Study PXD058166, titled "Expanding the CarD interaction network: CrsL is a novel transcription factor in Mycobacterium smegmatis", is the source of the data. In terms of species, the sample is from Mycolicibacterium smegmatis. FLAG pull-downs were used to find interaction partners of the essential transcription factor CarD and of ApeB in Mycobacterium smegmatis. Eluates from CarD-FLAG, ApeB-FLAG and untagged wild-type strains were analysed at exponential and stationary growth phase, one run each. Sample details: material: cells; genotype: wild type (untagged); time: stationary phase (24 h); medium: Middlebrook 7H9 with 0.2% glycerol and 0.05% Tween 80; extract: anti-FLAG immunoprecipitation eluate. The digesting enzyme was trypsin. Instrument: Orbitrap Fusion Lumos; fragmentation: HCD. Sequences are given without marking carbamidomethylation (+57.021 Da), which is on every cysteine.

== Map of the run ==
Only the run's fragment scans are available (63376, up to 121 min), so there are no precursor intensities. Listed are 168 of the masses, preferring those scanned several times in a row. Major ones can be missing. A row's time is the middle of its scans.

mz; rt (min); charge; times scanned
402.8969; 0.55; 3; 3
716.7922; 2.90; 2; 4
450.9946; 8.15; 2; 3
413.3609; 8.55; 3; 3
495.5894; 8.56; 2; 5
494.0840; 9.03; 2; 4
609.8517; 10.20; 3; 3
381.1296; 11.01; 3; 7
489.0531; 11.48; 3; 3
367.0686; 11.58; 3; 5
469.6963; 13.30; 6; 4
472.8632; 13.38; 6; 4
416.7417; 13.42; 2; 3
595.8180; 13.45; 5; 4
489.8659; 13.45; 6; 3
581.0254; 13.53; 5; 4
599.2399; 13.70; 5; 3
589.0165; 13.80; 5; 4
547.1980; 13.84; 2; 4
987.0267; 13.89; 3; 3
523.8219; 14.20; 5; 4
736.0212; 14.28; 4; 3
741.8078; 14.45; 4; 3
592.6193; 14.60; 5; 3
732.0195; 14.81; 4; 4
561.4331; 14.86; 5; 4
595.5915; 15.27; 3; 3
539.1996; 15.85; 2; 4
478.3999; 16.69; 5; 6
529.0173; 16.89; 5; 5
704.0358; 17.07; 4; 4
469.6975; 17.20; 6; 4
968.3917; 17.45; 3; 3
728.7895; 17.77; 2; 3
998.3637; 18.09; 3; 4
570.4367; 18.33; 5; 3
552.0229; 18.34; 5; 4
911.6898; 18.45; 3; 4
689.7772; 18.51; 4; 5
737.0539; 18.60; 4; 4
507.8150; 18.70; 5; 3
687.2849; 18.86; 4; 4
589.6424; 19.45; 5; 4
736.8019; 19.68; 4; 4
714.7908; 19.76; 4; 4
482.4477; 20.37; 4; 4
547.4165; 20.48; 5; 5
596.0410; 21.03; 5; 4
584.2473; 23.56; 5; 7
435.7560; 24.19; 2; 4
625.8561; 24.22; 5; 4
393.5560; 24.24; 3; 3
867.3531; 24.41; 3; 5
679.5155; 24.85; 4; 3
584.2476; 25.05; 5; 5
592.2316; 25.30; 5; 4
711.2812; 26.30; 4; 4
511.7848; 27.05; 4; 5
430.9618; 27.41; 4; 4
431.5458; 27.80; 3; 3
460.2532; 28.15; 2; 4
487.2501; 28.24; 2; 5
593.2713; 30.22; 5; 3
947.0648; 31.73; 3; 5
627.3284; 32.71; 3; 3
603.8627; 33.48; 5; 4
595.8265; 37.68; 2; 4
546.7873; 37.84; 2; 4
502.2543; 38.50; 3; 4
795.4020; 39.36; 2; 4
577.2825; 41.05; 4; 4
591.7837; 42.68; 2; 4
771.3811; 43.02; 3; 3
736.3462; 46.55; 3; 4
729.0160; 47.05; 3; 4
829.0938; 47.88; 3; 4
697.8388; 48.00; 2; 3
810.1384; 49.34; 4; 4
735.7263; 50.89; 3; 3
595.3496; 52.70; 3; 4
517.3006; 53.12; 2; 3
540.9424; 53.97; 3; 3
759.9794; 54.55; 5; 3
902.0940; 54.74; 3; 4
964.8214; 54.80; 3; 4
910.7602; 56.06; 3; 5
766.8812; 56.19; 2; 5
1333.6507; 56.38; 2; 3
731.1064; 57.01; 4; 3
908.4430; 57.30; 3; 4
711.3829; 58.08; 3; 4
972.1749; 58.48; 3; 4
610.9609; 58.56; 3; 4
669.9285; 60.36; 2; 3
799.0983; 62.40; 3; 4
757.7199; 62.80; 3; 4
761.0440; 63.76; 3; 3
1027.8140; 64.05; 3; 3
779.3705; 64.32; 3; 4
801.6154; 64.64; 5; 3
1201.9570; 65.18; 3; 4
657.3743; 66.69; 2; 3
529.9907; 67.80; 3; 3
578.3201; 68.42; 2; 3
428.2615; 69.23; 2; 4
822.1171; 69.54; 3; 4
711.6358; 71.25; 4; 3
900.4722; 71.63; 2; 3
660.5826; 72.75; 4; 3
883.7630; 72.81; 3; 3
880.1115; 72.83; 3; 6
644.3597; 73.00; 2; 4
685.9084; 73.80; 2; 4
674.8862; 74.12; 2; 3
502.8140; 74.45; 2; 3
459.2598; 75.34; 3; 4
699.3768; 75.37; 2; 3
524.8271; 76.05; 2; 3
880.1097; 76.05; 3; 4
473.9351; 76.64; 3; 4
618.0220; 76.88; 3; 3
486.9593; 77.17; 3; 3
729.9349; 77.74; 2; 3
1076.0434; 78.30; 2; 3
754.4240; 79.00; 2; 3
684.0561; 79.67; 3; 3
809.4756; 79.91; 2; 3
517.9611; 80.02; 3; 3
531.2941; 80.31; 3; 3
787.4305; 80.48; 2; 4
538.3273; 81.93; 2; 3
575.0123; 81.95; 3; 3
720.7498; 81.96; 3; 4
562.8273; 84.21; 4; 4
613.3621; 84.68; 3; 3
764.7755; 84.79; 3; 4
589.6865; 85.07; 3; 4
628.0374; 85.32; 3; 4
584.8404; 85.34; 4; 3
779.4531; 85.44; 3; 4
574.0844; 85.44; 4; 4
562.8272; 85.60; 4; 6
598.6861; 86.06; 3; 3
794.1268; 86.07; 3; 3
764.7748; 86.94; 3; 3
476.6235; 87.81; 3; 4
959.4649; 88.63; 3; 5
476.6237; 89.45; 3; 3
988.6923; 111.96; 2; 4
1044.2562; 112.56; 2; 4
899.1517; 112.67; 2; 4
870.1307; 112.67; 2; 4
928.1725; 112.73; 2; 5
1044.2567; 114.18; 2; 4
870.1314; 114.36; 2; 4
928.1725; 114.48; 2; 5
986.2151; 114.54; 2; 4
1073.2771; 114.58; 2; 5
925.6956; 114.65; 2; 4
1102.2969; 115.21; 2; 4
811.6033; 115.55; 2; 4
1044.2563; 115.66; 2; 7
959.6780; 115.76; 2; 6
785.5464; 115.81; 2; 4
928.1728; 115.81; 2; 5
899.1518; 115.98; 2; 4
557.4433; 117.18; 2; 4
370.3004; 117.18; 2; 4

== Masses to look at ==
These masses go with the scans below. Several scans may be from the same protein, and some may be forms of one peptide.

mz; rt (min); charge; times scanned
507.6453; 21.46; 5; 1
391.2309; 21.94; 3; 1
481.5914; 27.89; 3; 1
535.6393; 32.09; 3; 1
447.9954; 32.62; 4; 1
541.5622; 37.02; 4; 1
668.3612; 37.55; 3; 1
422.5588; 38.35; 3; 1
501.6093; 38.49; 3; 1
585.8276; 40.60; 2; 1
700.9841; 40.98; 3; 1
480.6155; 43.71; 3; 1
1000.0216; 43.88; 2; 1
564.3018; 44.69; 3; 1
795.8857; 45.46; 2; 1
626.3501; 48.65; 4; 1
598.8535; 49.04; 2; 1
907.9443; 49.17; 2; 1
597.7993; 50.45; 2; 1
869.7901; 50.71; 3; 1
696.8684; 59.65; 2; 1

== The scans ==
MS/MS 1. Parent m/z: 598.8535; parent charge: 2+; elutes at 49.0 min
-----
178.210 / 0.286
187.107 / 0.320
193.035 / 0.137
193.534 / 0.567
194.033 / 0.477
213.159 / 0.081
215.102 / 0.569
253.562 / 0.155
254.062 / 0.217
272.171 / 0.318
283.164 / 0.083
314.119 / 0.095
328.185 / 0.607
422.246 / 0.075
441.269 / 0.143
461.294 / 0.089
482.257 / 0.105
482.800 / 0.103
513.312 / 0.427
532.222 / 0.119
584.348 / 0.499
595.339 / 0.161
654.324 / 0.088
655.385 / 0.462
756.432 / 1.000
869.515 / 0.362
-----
Interpreted peaks:
187.107 → a2
213.159 → internal-VL
215.102 → b2
272.171 → y2
328.185 → b3
441.269 → b4
482.800 → y10-H2O++
513.312 → y5
584.348 → y6
595.339 → b6-H2O
655.385 → y7
756.432 → y8
869.515 → y9
ID: DVLLTAAGAIPR
ID confidence: confident, 99%
Protein: Long-chain-fatty-acid--AMP ligase FadD32 (fadD32, A0R618)

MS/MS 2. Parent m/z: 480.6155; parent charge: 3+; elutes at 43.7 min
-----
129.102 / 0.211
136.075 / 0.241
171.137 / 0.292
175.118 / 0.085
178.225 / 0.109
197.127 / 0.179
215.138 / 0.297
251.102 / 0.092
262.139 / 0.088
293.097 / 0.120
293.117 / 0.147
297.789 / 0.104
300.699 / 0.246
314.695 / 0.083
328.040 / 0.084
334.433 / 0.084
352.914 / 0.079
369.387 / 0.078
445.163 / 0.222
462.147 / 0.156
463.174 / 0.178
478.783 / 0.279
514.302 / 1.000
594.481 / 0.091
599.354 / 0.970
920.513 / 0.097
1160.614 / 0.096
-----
Interpreted peaks:
175.118 → y1
215.138 → a2
300.699 → y5++
478.783 → y8++
514.302 → y9++
599.354 → y11++
ID: ELGLAQLDRVGLR
ID confidence: fairly confident, 90%
Protein: ABC transporter, ATP-binding protein GluA (MSMEG_6911, A0R7H1)

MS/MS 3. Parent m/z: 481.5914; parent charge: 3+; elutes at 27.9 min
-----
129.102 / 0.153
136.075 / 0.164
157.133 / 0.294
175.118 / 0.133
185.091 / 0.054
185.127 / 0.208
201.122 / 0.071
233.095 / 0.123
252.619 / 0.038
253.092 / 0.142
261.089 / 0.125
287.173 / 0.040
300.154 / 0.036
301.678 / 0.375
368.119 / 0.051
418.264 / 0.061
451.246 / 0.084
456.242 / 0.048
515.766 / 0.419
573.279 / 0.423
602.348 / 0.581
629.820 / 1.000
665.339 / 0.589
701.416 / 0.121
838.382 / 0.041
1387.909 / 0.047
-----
Interpreted peaks:
157.133 → a2
175.118 → y1
185.127 → b2
287.173 → y4++
300.154 → internal-ALD
451.246 → y7++
515.766 → y8++
573.279 → y9++
629.820 → y10++
665.339 → y11++
ID: LALDEQAEELRR
ID confidence: confident, 99%
Protein: histidine kinase (MSMEG_6130, A0R5B3)

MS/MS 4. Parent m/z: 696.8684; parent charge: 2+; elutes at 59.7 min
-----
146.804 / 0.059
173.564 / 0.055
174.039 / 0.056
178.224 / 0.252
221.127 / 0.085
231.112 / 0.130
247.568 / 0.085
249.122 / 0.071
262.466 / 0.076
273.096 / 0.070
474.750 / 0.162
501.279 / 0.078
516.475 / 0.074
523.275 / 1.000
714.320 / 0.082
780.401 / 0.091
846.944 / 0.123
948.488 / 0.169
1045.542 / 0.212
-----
Interpreted peaks:
221.127 → a2
231.112 → b2-H2O
249.122 → b2
474.750 → y9++
523.275 → y10++
780.401 → y7
948.488 → y9
1045.542 → y10
ID: FTVPPAWAAFTGK
ID confidence: fairly confident, 90%
Protein: Alpha/beta hydrolase fold protein (MSMEI_3980, I7FP13)

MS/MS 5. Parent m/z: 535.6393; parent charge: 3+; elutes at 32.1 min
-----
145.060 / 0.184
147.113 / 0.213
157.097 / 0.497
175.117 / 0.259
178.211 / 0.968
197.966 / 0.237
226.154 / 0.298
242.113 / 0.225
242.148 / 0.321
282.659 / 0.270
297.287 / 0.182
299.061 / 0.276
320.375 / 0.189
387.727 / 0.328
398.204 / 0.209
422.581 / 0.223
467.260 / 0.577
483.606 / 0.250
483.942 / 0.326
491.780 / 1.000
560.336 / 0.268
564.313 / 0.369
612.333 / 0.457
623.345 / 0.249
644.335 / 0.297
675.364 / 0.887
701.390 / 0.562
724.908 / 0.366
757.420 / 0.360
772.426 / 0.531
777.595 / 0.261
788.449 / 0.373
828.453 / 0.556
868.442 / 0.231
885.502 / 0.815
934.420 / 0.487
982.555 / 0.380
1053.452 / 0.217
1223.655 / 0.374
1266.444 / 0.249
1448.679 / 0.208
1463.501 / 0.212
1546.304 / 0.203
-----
Interpreted peaks:
147.113 → y1
157.097 → b2
226.154 → a3
242.113 → internal-PGS
467.260 → internal-PKPGS
483.606 → y14+++
483.942 → y14+++ 13C
491.780 → y9++
560.336 → y5
564.313 → internal-PKPGSP
612.333 → y12++
623.345 → b7
675.364 → y6
724.908 → y14++
788.449 → y7
885.502 → y8
982.555 → y9
1223.655 → y12
ID: GVPKPGSPPLDLSNVK
ID confidence: confident, 99%
Protein: Long-chain-fatty-acid--AMP ligase FadD32 (fadD32, A0R618)

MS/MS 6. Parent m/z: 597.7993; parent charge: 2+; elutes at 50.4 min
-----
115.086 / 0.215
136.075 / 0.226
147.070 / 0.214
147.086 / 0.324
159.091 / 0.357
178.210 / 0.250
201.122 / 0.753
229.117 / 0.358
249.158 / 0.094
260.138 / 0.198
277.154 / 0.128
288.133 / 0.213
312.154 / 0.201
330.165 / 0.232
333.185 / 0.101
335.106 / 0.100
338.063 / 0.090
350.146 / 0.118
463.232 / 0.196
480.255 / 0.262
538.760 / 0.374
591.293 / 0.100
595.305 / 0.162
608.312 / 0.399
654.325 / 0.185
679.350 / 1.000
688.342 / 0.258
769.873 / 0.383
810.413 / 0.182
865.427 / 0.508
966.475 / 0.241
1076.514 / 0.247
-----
Interpreted peaks:
159.091 → Imm-W
201.122 → a2
229.117 → b2
260.138 → internal-TW-CO
288.133 → internal-TW
312.154 → b3-H2O
330.165 → b3
333.185 → y3
463.232 → y4-NH3
480.255 → y4
608.312 → y5
679.350 → y6
865.427 → y7
966.475 → y8
ID: DLTWAQFSAR
ID confidence: confident, 99%
Protein: Long-chain-fatty-acid--AMP ligase FadD32 (fadD32, A0R618)

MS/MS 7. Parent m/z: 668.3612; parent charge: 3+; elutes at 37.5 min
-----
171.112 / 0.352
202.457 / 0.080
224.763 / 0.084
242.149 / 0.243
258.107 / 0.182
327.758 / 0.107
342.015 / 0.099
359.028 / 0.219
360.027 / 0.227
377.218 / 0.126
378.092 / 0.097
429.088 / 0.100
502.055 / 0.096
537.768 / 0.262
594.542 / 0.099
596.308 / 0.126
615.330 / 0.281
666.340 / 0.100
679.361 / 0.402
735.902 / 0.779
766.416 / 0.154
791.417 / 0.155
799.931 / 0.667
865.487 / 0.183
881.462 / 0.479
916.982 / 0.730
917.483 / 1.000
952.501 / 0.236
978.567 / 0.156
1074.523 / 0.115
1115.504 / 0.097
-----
Interpreted peaks:
171.112 → b2
242.149 → b3
258.107 → internal-QE
615.330 → y11++
679.361 → y12++
735.902 → y13++
791.417 → y14-NH3++
799.931 → y14++
881.462 → y15++
916.982 → y16++
917.483 → y16++ 13C
952.501 → y17++
ID: VAAYQLQAALRDQETAVR
ID confidence: fairly confident, 90%
Protein: histidine kinase (MSMEG_6130, A0R5B3)

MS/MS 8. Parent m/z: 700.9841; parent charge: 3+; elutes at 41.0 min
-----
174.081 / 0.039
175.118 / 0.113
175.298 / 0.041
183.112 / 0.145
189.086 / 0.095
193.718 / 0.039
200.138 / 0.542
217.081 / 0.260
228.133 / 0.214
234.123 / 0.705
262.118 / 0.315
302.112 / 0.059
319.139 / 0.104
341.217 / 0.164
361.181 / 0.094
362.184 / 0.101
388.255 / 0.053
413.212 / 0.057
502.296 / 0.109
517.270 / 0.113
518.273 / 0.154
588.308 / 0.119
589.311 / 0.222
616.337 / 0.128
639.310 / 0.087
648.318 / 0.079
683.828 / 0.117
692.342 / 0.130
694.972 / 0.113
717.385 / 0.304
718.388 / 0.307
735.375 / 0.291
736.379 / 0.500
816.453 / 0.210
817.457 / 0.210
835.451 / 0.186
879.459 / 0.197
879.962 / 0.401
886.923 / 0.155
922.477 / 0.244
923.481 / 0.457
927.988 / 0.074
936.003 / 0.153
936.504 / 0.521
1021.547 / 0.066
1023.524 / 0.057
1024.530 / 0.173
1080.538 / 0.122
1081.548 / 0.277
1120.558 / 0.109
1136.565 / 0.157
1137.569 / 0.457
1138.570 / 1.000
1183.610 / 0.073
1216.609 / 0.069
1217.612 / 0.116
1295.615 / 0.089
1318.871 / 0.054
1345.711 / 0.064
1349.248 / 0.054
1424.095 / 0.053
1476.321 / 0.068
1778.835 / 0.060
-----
Interpreted peaks: nothing assigned
ID: no reliable match

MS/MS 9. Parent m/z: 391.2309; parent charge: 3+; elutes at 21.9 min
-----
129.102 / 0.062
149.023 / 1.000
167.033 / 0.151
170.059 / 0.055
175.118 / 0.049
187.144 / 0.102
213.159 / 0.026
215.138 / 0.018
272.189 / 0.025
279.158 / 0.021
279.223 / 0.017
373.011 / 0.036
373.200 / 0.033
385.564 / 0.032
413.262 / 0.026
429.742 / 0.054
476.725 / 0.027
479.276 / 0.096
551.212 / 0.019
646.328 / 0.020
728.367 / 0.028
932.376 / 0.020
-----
Interpreted peaks:
175.118 → y1
187.144 → a2
215.138 → b2
373.200 → y6++
429.742 → y7++
479.276 → y8++
646.328 → y5
728.367 → y6-NH3
ID: TLVLVGERER
ID confidence: confident, 99%
Protein: Alpha/beta hydrolase fold protein (MSMEI_3980, I7FP13)

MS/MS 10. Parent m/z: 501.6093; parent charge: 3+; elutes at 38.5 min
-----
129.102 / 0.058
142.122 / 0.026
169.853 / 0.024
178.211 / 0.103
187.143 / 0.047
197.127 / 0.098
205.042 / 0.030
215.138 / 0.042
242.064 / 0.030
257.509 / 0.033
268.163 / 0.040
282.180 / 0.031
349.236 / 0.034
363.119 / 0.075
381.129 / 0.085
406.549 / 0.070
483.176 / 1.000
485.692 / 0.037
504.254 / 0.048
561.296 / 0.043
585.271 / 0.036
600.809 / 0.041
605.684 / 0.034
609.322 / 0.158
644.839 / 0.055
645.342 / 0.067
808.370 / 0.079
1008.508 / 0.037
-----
Interpreted peaks:
187.143 → a2
197.127 → b2-H2O
215.138 → b2
268.163 → b3-H2O
282.180 → internal-APL
406.549 → y10+++
504.254 → y8++
600.809 → y10-NH3++
609.322 → y10++
644.839 → y11++
645.342 → y11++ 13C
808.370 → y6
ID: LTAPLAKNEWFGR
ID confidence: fairly confident, 90%
Protein: Alpha/beta hydrolase fold protein (MSMEI_3980, I7FP13)

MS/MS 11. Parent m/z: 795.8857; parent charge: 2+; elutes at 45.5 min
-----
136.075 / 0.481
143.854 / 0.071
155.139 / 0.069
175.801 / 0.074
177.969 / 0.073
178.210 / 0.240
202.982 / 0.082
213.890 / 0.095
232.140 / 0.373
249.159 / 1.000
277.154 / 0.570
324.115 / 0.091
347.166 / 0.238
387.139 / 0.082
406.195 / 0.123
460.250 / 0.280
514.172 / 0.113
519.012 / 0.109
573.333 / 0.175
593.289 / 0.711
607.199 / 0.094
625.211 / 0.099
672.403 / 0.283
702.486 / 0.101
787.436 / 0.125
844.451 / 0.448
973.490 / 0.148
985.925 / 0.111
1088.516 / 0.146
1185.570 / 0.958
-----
Interpreted peaks:
136.075 → Imm-Y
232.140 → y2
249.159 → a2
277.154 → b2
347.166 → y3
406.195 → b3
460.250 → y4
514.172 → internal-PDEGD
573.333 → y5
593.289 → y11++
672.403 → y6
787.436 → y7
844.451 → y8
973.490 → y9
1088.516 → y10
1185.570 → y11
ID: LYEPDEGDVLLDGR
ID confidence: confident, 99%
Protein: ABC transporter, ATP-binding protein GluA (MSMEG_6911, A0R7H1)

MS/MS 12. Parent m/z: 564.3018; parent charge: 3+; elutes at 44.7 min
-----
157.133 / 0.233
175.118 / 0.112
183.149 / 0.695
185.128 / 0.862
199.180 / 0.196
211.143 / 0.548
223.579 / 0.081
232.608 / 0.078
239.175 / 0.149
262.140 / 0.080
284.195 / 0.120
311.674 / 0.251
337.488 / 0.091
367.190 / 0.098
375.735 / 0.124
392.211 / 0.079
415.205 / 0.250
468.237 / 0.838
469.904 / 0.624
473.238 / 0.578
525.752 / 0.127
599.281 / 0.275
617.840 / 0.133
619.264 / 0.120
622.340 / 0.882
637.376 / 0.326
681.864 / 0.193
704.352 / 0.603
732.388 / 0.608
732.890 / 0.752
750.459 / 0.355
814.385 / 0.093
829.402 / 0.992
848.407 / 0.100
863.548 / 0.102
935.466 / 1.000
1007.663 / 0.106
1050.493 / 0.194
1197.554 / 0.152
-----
Interpreted peaks:
157.133 → a2
175.118 → y1
183.149 → internal-PL-CO
185.128 → b2
211.143 → internal-PL
284.195 → b3
311.674 → y6++
367.190 → y7-H2O++
468.237 → y9++
469.904 → y13+++
473.238 → internal-PLFD
525.752 → y10++
599.281 → y11++
622.340 → y6
704.352 → y13++
935.466 → y9
1050.493 → y10
1197.554 → y11
ID: IAVPLFDPSEPGHVGR
ID confidence: fairly confident, 90%
Protein: Long-chain-fatty-acid--AMP ligase FadD32 (fadD32, A0R618)

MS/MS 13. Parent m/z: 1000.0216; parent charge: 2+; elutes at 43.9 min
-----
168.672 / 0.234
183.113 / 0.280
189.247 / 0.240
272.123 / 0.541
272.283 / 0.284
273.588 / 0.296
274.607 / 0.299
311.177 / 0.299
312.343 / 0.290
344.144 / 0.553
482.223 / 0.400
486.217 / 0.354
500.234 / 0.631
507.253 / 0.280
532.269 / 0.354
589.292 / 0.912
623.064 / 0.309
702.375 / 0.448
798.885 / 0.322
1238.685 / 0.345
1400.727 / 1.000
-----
Interpreted peaks:
272.123 → b3
344.144 → internal-DLD
482.223 → b5-H2O
500.234 → b5
532.269 → y6
589.292 → y7
702.375 → y8
1400.727 → y16
ID: GVDLDVPAGTTTAVIGPSGSGK
ID confidence: fairly confident, 90%
Protein: ABC transporter, ATP-binding protein GluA (MSMEG_6911, A0R7H1)

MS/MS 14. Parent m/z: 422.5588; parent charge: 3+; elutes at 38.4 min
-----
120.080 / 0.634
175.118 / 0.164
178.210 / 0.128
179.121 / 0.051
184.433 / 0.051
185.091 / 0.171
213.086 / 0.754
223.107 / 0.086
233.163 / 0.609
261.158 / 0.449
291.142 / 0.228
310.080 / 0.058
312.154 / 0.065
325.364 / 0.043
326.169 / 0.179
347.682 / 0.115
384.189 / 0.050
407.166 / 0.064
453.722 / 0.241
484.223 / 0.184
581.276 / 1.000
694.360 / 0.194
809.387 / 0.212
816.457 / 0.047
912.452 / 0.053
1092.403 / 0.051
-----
Interpreted peaks:
120.080 → Imm-F
175.118 → y1
185.091 → internal-PD-CO
213.086 → internal-PD
233.163 → a2
261.158 → b2
291.142 → y5++
312.154 → internal-VPD
326.169 → internal-PDL
347.682 → y6++
407.166 → internal-PGHD
453.722 → y8++
484.223 → y4
581.276 → y5
694.360 → y6
809.387 → y7
ID: FLVPDLPGHDR
ID confidence: confident, 99%
Protein: Alpha/beta hydrolase fold protein (MSMEI_3980, I7FP13)

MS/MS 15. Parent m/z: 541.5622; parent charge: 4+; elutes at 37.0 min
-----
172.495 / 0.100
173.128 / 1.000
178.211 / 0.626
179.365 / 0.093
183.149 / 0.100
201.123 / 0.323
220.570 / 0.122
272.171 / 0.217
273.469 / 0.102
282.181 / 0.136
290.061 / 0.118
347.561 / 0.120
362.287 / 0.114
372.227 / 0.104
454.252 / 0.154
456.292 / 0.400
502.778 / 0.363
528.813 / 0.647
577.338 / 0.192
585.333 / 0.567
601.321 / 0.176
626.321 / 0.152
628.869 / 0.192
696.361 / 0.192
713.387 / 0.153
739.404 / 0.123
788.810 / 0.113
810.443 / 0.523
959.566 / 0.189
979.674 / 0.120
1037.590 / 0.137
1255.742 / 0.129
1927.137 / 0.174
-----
Interpreted peaks:
173.128 → a2
201.123 → b2
272.171 → y2
282.181 → internal-PIA
454.252 → y8++
456.292 → y4
502.778 → y9++
585.333 → y5
628.869 → b12++
696.361 → y6-NH3
713.387 → y6
810.443 → y7
ID: SIGIEHLKPIAPPPQEALPR
ID confidence: fairly confident, 90%
Protein: Cyclopropane fatty-acyl-phospholipid synthase (MSMEI_6119, I7FML1)

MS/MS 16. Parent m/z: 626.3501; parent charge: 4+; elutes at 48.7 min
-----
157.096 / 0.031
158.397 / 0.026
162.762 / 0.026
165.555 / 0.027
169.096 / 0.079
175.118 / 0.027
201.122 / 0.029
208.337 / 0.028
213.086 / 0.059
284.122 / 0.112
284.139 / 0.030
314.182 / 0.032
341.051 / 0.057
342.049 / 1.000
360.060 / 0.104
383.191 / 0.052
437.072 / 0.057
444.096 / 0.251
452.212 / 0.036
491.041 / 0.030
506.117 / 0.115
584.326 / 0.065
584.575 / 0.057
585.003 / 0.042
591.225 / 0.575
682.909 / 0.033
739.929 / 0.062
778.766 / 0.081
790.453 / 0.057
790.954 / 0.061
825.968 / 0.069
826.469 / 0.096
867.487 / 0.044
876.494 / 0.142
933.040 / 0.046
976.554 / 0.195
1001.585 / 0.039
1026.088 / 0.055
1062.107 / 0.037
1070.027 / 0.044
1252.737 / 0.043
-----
Interpreted peaks:
169.096 → b2
175.118 → y1
284.122 → internal-APD
383.191 → internal-PDAV
452.212 → b5
584.326 → y22++++
584.575 → y22++++ 13C
682.909 → y12++
739.929 → y13++
778.766 → y22+++
790.453 → y14++
790.954 → y14++ 13C
825.968 → y15++
826.469 → y15++ 13C
867.487 → y16-H2O++
876.494 → y16++
933.040 → y17++
976.554 → y18++
1001.585 → y9
1026.088 → y19++
ID: PAPDAVSLTATNIHLAFGPNKVLR
ID confidence: fairly confident, 90%
Protein: ABC transporter, ATP-binding protein GluA (MSMEG_6911, A0R7H1)

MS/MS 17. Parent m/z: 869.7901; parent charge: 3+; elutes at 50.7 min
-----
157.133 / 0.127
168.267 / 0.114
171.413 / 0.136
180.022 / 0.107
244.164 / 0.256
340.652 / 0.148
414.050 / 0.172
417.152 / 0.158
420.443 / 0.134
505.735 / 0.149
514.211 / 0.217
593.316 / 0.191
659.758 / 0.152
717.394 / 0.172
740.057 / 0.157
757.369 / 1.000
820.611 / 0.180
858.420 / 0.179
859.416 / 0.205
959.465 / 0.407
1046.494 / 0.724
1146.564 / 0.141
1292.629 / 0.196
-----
Interpreted peaks:
157.133 → a2
244.164 → y2
514.211 → internal-PSAEE
717.394 → b7
757.369 → y7
858.420 → y8
959.465 → y9
1046.494 → y10
1292.629 → y12
ID: AIKPSYGLAEATLFVSTTPSAEEPK
ID confidence: fairly confident, 90%
Protein: Long-chain-fatty-acid--AMP ligase FadD32 (fadD32, A0R618)

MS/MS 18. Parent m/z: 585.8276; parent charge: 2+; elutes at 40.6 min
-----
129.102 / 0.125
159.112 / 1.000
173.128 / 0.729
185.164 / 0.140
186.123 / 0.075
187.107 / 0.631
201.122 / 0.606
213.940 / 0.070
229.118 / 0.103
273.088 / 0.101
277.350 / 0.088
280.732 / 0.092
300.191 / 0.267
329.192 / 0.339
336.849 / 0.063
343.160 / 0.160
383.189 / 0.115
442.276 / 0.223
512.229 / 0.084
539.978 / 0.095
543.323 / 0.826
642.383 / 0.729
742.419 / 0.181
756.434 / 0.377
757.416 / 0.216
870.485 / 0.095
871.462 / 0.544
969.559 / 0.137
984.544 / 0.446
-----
Interpreted peaks:
159.112 → a2
173.128 → internal-VT-CO
187.107 → b2
201.122 → internal-VT
229.118 → internal-LD
300.191 → b3
329.192 → y3
343.160 → internal-LDN
442.276 → y4
512.229 → b5-NH3
543.323 → y5
756.434 → y7
871.462 → y8
984.544 → y9
ID: SVLDNVTLGPR
ID confidence: confident, 99%
Protein: ABC transporter, ATP-binding protein GluA (MSMEG_6911, A0R7H1)

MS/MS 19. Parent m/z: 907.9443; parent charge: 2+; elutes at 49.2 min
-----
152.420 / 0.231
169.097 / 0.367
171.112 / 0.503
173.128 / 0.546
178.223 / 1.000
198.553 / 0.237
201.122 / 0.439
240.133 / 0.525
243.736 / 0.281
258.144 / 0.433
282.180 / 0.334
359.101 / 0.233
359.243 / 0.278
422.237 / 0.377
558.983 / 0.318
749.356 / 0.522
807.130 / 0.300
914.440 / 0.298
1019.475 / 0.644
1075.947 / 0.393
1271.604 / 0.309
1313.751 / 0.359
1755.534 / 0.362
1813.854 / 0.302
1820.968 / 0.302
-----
Interpreted peaks: nothing assigned
ID: no confident match

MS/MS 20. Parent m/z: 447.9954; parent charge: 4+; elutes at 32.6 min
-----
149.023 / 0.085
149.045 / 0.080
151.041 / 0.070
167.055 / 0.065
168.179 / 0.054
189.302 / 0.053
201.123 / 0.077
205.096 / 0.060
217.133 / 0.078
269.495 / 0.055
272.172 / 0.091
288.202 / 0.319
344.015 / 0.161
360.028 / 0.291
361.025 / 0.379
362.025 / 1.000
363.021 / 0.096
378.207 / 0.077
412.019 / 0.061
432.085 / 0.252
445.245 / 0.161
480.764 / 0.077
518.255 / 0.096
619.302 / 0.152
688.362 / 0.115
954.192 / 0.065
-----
Interpreted peaks:
288.202 → y2
480.764 → b10++
518.255 → y4
619.302 → y5
ID: APGAHKLDIGPITDDIR
ID confidence: fairly confident, 90%
Protein: Long-chain-fatty-acid--AMP ligase FadD32 (fadD32, A0R618)

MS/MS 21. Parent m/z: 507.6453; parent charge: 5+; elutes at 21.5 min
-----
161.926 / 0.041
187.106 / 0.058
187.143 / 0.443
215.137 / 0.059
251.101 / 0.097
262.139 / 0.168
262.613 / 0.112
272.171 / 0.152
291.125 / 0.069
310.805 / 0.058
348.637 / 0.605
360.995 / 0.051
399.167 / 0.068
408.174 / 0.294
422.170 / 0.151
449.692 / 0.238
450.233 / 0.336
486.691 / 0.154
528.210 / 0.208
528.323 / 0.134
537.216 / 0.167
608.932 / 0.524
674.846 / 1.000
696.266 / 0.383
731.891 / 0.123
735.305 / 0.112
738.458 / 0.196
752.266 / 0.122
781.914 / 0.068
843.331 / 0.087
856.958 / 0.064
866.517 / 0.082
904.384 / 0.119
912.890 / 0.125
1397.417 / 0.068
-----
Interpreted peaks:
187.143 → internal-TI-CO
215.137 → internal-TI
262.613 → b4++
272.171 → y2
291.125 → b5++
348.637 → b6++
422.170 → b7++
450.233 → y13+++
486.691 → b8++
528.210 → b9-H2O++
528.323 → y4
537.216 → b9++
674.846 → y13++
696.266 → b6
738.458 → y6
781.914 → y15++
843.331 → b7
866.517 → y8
ID: DRHDGDFETIAGCGHGAPLQKPR
ID confidence: confident, 99%
Protein: Alpha/beta hydrolase fold protein (MSMEI_3980, I7FP13)

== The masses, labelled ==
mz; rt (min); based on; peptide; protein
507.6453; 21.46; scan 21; DRHDGDFETIAGCGHGAPLQKPR; Alpha/beta hydrolase fold protein (I7FP13)
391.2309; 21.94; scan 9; TLVLVGERER; Alpha/beta hydrolase fold protein (I7FP13)
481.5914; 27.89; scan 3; LALDEQAEELRR; histidine kinase (A0R5B3)
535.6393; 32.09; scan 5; GVPKPGSPPLDLSNVK; fadD32
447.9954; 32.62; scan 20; APGAHKLDIGPITDDIR; fadD32
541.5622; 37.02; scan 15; SIGIEHLKPIAPPPQEALPR; Cyclopropane fatty-acyl-phospholipid synthase (I7FML1)
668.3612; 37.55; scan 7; VAAYQLQAALRDQETAVR; histidine kinase (A0R5B3)
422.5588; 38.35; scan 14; FLVPDLPGHDR; Alpha/beta hydrolase fold protein (I7FP13)
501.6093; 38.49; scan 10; LTAPLAKNEWFGR; Alpha/beta hydrolase fold protein (I7FP13)
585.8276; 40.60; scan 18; SVLDNVTLGPR; ABC transporter, ATP-binding protein GluA (A0R7H1)
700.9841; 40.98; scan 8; not assigned; -
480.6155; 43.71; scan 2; ELGLAQLDRVGLR; ABC transporter, ATP-binding protein GluA (A0R7H1)
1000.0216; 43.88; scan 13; GVDLDVPAGTTTAVIGPSGSGK; ABC transporter, ATP-binding protein GluA (A0R7H1)
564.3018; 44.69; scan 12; IAVPLFDPSEPGHVGR; fadD32
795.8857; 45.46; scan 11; LYEPDEGDVLLDGR; ABC transporter, ATP-binding protein GluA (A0R7H1)
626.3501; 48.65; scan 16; PAPDAVSLTATNIHLAFGPNKVLR; ABC transporter, ATP-binding protein GluA (A0R7H1)
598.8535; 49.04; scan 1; DVLLTAAGAIPR; fadD32
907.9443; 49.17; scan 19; not assigned; -
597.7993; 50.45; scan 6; DLTWAQFSAR; fadD32
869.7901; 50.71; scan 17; AIKPSYGLAEATLFVSTTPSAEEPK; fadD32
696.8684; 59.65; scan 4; FTVPPAWAAFTGK; Alpha/beta hydrolase fold protein (I7FP13)

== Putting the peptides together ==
- Scans 1, 5, 6, 12, 17 and 20: 6 peptides of Long-chain-fatty-acid--AMP ligase FadD32 (fadD32, A0R618). These scans cover residues 53-62, 103-118, 293-308, 338-362, 556-572 and 585-596 of its 630 residues.
- Scans 2, 11, 13, 16 and 18: 5 peptides of ABC transporter, ATP-binding protein GluA (MSMEG_6911, A0R7H1). These scans cover residues 2-47, 57-70, 98-108 and 120-132 of its 245 residues.
- Scans 3 and 7: 2 peptides of histidine kinase (MSMEG_6130, A0R5B3). These scans cover residues 50-67 and 266-277 of its 525 residues.
- Scans 4, 9, 10, 14 and 21: 5 peptides of Alpha/beta hydrolase fold protein (MSMEI_3980, I7FP13). These scans cover residues 51-61, 137-149, 187-209 and 222-244 of its 255 residues.